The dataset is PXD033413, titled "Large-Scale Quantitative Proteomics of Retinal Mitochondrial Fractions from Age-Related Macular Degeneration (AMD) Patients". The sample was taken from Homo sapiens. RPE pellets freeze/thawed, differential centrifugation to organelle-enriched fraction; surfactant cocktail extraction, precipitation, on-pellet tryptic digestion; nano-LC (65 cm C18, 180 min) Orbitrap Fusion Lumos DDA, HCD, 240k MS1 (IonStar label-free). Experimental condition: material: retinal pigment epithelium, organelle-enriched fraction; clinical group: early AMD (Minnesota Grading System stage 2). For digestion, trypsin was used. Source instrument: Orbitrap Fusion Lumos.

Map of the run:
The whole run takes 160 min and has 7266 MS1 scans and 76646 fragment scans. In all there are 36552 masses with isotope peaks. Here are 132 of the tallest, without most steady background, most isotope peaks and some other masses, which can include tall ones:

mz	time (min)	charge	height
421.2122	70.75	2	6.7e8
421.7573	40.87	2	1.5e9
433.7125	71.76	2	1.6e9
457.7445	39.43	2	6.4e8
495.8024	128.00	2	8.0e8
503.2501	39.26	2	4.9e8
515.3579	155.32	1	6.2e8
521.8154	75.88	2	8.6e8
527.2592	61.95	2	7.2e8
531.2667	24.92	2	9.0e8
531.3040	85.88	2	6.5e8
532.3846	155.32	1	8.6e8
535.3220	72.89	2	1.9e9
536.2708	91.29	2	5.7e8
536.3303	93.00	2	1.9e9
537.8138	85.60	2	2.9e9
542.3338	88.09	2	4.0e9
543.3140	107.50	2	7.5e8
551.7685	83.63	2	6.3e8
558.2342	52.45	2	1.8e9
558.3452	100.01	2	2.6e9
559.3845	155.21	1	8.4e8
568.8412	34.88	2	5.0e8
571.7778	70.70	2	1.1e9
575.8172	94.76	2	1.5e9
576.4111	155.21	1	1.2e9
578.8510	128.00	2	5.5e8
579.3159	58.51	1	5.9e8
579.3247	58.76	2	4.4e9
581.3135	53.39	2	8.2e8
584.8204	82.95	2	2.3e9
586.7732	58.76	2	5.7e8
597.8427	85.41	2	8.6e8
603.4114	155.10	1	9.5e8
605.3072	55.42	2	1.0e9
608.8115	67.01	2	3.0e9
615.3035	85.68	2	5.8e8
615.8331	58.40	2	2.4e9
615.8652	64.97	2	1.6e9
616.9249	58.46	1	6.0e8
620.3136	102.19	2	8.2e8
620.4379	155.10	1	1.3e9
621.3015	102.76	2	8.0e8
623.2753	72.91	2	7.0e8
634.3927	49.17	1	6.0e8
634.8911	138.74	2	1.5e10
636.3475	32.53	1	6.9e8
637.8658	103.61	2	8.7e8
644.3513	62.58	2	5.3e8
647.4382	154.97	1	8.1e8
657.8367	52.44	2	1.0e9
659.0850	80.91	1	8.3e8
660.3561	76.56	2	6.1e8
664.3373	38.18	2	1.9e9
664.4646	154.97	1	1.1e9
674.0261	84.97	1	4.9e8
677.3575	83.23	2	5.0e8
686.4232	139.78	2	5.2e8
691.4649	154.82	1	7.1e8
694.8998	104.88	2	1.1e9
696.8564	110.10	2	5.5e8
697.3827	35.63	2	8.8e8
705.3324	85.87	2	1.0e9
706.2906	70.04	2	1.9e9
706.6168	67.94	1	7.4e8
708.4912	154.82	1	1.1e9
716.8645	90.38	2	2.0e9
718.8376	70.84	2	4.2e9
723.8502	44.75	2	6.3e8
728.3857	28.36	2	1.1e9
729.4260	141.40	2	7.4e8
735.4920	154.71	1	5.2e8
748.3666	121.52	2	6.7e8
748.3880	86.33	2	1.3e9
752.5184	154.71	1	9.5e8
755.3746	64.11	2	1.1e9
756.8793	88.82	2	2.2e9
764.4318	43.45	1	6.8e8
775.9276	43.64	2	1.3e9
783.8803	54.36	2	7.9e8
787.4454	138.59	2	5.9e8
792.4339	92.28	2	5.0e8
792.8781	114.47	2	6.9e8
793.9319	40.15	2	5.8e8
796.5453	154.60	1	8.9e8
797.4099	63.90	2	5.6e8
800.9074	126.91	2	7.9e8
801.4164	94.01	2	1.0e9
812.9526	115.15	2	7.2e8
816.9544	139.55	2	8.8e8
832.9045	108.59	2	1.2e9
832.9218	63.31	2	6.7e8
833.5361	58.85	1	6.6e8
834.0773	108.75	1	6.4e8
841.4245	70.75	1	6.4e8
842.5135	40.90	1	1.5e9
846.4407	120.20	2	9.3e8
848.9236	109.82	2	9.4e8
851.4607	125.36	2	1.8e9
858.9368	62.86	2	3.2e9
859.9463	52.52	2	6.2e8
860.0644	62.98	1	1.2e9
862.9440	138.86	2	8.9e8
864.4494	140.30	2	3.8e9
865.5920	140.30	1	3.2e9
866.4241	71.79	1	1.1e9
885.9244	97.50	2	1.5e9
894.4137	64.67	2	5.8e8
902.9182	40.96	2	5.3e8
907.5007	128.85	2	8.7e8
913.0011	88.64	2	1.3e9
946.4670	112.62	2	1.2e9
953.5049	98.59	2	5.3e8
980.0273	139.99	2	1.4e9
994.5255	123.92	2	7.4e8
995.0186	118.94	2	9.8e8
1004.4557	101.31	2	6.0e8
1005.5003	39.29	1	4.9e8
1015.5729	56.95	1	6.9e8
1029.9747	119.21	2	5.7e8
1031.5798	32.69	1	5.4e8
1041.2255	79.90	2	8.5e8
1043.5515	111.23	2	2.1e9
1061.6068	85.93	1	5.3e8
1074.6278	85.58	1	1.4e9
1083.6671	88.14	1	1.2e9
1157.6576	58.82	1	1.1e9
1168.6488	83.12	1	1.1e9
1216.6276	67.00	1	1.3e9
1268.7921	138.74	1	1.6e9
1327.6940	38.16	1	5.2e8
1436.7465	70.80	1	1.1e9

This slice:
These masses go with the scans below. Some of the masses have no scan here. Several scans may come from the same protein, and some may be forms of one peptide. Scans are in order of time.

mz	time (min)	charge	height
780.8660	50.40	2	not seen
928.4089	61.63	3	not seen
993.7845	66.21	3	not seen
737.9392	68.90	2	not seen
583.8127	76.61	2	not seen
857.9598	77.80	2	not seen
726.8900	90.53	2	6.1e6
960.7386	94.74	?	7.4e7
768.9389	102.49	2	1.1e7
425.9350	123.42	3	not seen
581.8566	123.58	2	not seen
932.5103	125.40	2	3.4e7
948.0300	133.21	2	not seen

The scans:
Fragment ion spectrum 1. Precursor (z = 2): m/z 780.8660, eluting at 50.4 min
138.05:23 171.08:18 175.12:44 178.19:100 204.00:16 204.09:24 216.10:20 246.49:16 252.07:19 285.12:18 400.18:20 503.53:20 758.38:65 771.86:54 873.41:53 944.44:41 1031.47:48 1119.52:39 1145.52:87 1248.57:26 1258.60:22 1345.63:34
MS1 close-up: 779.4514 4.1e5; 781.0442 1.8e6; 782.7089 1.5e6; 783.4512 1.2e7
Suggested sequence: QSSINSADGYSLYR - near certain
Fragment matches:
1145.52 y10
758.38 y6
771.86 precursor-H2O++
873.41 y7
1031.47 y9
175.12 y1
944.44 y8
1345.63 y12
1258.60 y11
216.10 b2
285.12 b3-H2O

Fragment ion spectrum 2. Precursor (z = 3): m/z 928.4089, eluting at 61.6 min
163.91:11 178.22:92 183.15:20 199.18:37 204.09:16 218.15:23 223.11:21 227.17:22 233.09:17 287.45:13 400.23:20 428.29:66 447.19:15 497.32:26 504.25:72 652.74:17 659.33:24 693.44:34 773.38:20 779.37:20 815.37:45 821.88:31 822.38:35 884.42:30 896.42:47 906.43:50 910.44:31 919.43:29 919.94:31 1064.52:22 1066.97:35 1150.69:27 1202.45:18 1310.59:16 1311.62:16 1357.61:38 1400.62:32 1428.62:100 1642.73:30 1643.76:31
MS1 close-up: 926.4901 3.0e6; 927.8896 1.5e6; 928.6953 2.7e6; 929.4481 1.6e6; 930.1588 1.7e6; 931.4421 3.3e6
Suggested sequence: YSAGC[Carbamidomethyl]IYYYPSFHYTHNPSQAEK - very likely
Fragment matches:
822.38 y14++ M+1
821.88 y14++
910.44 y8
1642.73 y14
659.33 y6
223.11 a2
773.38 y7
233.09 b2-H2O
1311.62 y11
1310.59 y22++

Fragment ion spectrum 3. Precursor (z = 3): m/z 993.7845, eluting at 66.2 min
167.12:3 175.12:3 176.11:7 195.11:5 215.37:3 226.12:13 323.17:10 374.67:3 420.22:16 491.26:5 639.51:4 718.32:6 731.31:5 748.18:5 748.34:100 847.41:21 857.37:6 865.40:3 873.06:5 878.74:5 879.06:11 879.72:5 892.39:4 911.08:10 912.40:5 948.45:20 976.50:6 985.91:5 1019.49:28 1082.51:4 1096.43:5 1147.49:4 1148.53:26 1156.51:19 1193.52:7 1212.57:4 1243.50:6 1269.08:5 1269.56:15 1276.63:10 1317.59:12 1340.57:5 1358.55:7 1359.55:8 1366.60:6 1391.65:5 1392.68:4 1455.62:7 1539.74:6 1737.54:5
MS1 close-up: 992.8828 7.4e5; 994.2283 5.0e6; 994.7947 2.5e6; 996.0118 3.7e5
Suggested sequence: FTPPPQPQQC[Carbamidomethyl]MEFDKEATVPC[Carbamidomethyl]SATGR - very likely
Fragment matches:
748.34 y7
1019.49 y10
1148.53 y11
847.41 y8
948.45 y9
1156.51 y20++
420.22 int PPPQ
226.12 int PQ
1317.59 y23++
323.17 int PPQ
1276.63 y12
911.08 y24+++
1269.08 y22++
731.31 y7-NH3
195.11 int PP
1391.65 y13
491.26 y5
1147.49 y20-H2O++
167.12 int PP-CO
374.67 y7++
175.12 y1

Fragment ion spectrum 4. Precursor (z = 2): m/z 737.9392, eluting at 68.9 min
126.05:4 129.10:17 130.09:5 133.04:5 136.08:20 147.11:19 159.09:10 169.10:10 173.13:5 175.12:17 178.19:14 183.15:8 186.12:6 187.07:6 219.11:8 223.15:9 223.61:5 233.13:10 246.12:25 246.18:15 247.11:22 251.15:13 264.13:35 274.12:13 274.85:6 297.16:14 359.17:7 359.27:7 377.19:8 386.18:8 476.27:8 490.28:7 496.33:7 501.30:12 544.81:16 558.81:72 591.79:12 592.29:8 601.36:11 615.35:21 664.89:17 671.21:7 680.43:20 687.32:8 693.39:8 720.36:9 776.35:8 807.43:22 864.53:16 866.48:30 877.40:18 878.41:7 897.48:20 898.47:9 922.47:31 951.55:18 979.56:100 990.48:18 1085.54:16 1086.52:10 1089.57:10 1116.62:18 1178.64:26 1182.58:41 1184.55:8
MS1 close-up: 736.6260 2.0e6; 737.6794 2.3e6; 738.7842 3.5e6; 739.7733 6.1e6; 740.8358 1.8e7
Suggested sequence: DSRPLSPILHIVK - near certain
Fragment matches:
979.56 b9
558.81 b10++
866.48 b8
615.35 b11++
680.43 y12++
147.11 y1
1116.62 b10
664.89 b12++
129.10 y1-H2O
246.18 y2
377.19 b7++
490.28 b9++
359.17 b3
359.27 y3
496.33 y4
130.09 y1-NH3

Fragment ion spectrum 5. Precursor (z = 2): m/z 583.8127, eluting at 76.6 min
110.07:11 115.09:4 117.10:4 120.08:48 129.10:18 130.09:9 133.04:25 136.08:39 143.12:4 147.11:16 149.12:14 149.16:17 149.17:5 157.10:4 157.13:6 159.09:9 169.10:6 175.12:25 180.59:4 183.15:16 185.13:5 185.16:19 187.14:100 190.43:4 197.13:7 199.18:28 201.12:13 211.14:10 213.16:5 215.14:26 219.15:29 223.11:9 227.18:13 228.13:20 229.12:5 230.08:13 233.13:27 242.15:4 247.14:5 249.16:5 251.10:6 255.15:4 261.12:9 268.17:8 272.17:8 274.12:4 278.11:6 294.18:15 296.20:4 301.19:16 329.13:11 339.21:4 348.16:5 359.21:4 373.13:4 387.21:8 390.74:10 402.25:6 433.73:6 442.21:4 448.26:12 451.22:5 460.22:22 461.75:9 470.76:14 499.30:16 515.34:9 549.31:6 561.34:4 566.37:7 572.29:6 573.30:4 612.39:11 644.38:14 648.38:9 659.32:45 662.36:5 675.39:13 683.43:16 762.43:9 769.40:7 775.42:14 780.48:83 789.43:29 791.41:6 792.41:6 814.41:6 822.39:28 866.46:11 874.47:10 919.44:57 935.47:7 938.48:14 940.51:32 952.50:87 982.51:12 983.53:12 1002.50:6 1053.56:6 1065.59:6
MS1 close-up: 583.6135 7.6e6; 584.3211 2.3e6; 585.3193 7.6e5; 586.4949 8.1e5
Suggested sequence: TLYNNLFGPK - near certain
Fragment matches:
187.14 a2
952.50 y8
120.08 imm. F
136.08 imm. Y
789.43 y7
215.14 b2
129.10 y1-H2O
301.19 y3
147.11 y1
675.39 y6
448.26 y4
866.46 b7
130.09 y1-NH3
935.47 y8-NH3
197.13 b2-H2O
1065.59 y9
561.34 y5
Likely co-fragmented peptide: LIC[Carbamidomethyl]PAILNPR, 2+, precursor 583.84. Ions: y1 175.12, b2 227.18, y2 272.17, b3 387.21, y4 499.30, y5 612.39, y6 683.43, y7 780.48, y8 940.51

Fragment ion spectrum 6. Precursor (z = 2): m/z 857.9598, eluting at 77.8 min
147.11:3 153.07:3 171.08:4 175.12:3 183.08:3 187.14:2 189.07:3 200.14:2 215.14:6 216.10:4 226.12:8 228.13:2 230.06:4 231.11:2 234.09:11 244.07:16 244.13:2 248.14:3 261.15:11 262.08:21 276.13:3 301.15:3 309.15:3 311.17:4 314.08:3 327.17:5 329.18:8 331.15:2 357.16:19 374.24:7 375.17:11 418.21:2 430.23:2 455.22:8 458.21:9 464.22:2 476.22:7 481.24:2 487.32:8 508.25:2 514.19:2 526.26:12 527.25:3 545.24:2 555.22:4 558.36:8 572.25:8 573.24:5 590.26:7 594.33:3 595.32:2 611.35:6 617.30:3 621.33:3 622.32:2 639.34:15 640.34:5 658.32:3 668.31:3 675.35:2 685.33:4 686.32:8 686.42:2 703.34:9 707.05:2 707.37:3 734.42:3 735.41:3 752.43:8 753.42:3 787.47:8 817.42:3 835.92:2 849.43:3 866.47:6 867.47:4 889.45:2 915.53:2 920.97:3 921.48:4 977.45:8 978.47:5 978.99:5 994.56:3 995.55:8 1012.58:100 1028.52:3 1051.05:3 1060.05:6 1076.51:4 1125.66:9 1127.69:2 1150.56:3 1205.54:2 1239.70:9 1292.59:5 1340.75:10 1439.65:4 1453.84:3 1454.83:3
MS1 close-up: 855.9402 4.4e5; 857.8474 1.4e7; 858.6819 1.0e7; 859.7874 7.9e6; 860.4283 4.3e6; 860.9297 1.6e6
Suggested sequence: C[Carbamidomethyl]TLTNIPQTQALLNK - near certain
Fragment matches:
1012.58 y9
262.08 b2
357.16 b3-H2O
244.07 b2-H2O
639.34 int PQTQAL
526.26 int PQTQA
375.17 b3
261.15 y2
234.09 a2
1340.75 y12
703.34 b6
458.21 b4-H2O
1125.66 y10
1239.70 y11
686.32 b6-NH3
558.36 y5
572.25 b5-H2O
455.22 int PQTQ
787.47 y7
995.55 y9-NH3
226.12 int PQ
329.18 int LTN
487.32 y4
374.24 y3
590.26 b5
476.22 b4
215.14 int TL
611.35 y11-H2O++
327.17 int PQT
685.33 b6-H2O
216.10 int TN
311.17 int LTN-H2O
994.56 y9-H2O
1454.83 y13 M+1
1453.84 y13
147.11 y1
309.15 int PQT-H2O
301.15 int TQA
430.23 int TLTN
244.13 y2-NH3
675.35 a6
187.14 int TL-CO
228.13 int NI
915.53 y8
200.14 int NI-CO
686.42 y6

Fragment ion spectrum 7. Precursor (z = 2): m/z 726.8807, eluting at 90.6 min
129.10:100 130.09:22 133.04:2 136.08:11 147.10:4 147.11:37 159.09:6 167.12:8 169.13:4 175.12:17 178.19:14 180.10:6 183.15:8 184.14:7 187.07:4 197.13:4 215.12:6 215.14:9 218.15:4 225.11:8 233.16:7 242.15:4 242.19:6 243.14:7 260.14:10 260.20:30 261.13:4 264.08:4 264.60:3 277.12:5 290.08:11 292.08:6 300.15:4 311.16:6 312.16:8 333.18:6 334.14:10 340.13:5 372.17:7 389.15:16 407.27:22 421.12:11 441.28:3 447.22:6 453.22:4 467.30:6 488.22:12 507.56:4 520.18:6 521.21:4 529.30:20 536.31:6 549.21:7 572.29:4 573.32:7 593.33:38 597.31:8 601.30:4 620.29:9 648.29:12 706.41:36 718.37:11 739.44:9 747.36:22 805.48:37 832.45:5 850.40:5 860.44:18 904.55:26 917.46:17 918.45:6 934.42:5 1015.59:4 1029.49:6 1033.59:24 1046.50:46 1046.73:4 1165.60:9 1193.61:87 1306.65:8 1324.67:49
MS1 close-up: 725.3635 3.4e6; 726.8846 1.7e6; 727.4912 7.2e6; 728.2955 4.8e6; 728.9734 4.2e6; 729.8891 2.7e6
Suggested sequence: KMC[Carbamidomethyl]EVVLGEFLK - near certain
Fragment matches:
129.10 y1-H2O
1193.61 y10
1324.67 y11
1046.50 b9
593.33 y5
805.48 y7
147.11 y1
706.41 y6
260.20 y2
904.55 y8
1033.59 y9
130.09 y1-NH3
407.27 y3
747.36 b6
860.44 b7
917.46 b8
389.15 int C[Carbamidomethyl]EV
488.22 int C[Carbamidomethyl]EVV
648.29 b5
718.37 precursor-NH3++
290.08 int C[Carbamidomethyl]E
421.12 int MC[Carbamidomethyl]E
260.14 b2
334.14 int GEF
620.29 a5
1306.65 b11
597.31 y10++
549.21 b4
447.22 int LGEF
292.08 int MC[Carbamidomethyl]
242.19 y2-H2O
1029.49 b9-NH3
536.31 y4
832.45 a7
1015.59 y9-H2O
187.07 int GE
264.08 int MC[Carbamidomethyl]-CO
133.04 imm. C(cam)

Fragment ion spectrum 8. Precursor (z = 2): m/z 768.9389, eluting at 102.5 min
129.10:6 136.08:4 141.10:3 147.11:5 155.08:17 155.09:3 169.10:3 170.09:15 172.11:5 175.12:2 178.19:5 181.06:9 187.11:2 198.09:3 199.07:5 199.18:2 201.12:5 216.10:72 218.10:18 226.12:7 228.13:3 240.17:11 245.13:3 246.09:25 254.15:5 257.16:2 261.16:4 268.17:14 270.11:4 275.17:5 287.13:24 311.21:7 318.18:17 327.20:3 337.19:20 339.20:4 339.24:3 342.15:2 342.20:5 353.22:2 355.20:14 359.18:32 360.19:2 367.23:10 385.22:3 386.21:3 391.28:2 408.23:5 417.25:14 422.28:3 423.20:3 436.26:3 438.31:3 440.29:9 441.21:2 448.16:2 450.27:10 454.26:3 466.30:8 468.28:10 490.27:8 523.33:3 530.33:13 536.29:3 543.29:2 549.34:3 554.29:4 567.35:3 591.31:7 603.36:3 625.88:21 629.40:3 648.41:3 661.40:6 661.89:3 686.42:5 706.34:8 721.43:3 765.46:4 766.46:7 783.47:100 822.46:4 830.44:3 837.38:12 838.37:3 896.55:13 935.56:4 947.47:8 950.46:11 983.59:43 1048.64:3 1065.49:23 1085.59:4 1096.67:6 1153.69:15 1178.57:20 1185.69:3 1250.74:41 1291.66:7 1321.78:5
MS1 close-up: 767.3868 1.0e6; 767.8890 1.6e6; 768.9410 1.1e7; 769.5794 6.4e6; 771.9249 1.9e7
Suggested sequence: SQAPGISLPGVLVGNK - near certain
Fragment matches:
783.47 y8
216.10 b2
983.59 y10
1250.74 y13
287.13 b3
625.88 y13++
318.18 y3
155.08 int PG
1153.69 y12
417.25 y4
355.20 int PGIS
268.17 int PGI
896.55 y9
530.33 y5
468.28 int PGISL
367.23 int LPGV
466.30 int PGVLV
226.12 int APG
1096.67 y11
661.40 y14++
129.10 y1-H2O
254.15 int PGV
201.12 int IS
1321.78 y14
686.42 y7
199.07 b2-NH3
147.11 y1
261.16 y2
270.11 b3-NH3
339.20 int APGI
554.29 b6
141.10 int AP-CO
629.40 y6
536.29 b6-H2O
169.10 int AP
198.09 b2-H2O
423.20 b5-H2O
441.21 b5

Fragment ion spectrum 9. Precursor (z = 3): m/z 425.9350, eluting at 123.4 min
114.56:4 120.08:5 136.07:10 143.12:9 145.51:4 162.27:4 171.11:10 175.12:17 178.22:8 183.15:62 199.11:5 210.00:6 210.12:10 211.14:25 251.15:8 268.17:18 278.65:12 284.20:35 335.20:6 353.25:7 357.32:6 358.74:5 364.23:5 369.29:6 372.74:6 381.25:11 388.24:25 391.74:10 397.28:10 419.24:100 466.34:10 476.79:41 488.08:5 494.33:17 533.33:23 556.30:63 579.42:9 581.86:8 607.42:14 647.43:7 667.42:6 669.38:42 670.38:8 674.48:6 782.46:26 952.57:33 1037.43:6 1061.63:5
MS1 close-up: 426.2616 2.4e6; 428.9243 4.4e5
Suggested sequence: LPLGLLLHPFR - near certain
Fragment matches:
419.24 y3
556.30 y4
183.15 a2
669.38 y5
476.79 y8++
284.20 int LGL
952.57 y8
782.46 y6
211.14 b2
388.24 y10+++
533.33 y9++
268.17 int PLG
494.33 b5
175.12 y1
607.42 b6
278.65 y4++
381.25 b4
466.34 a5
210.12 y3++
397.28 int LGLL
391.74 y6++
171.11 int LG
579.42 a6
143.12 int LG-CO
581.86 y10++
251.15 int LH
353.25 a4
335.20 y5++
364.23 int LLH
120.08 imm. F

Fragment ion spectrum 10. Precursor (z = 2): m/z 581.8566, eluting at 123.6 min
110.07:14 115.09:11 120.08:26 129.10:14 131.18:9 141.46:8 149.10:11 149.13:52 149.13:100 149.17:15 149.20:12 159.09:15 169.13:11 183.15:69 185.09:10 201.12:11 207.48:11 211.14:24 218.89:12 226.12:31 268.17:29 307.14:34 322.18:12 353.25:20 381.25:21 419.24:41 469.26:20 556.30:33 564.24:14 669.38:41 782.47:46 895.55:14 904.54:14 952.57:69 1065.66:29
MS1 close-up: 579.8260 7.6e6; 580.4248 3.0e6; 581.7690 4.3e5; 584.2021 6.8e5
Compared with scan 9, this peptide measures about 113.08 Da lighter. Shared peaks include scan 9's y3, y4, y5, y6 and y8. Shifted by that mass: that scan's b4 to 268.17 (b3 here), b5 to 381.25 (b4 here).
Suggested sequence: PLGLLLHPFR - near certain
Fragment matches:
952.57 y8
183.15 a2
782.47 y6
419.24 y3
669.38 y5
556.30 y4
1065.66 y9
268.17 b3
120.08 imm. F
211.14 b2
381.25 b4
353.25 a4
895.55 y7
110.07 imm. H
322.18 y2

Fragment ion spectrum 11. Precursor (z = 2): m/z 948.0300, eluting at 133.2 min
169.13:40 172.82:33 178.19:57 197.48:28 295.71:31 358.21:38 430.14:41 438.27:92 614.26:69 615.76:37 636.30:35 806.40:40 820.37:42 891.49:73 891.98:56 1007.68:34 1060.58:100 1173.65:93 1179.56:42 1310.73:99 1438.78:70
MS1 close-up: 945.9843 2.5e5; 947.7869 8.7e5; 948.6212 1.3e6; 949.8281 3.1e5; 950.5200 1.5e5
Suggested sequence: IPFVQHLMSVAVVEAVR - very likely
Fragment matches:
1060.58 y10
1310.73 y12
1173.65 y11
891.49 y16++
1438.78 y13
358.21 b3

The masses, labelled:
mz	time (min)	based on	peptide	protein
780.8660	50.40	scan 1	QSSINSADGYSLYR	TRPM1
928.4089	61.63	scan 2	YSAGC[Carbamidomethyl]IYYYPSFHYTHNPSQAEK	SEC24B
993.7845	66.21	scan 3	FTPPPQPQQC[Carbamidomethyl]MEFDKEATVPC[Carbamidomethyl]SATGR	PTK7
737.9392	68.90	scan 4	DSRPLSPILHIVK	SEC24B
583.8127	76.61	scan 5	TLYNNLFGPK	TRPM1
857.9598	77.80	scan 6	C[Carbamidomethyl]TLTNIPQTQALLNK	SEC24B
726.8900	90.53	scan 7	KMC[Carbamidomethyl]EVVLGEFLK	VAC14
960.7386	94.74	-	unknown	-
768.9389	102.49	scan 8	SQAPGISLPGVLVGNK	IFT27
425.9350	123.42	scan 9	LPLGLLLHPFR	SEC24B
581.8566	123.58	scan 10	PLGLLLHPFR	SEC24B
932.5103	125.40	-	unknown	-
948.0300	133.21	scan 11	IPFVQHLMSVAVVEAVR	HLCS

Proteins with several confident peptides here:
- Scans 1 and 5: 2 peptides of Transient receptor potential cation channel subfamily M member 1 (TRPM1, Q7Z4N2). These scans cover residues 556-565 and 1261-1274 of its 1603 residues.
- Scans 2, 4, 6, 9 and 10: 5 peptides of Protein transport protein Sec24B (SEC24B, O95487). These scans cover residues 562-576, 579-589, 883-905 and 1219-1231 of its 1268 residues.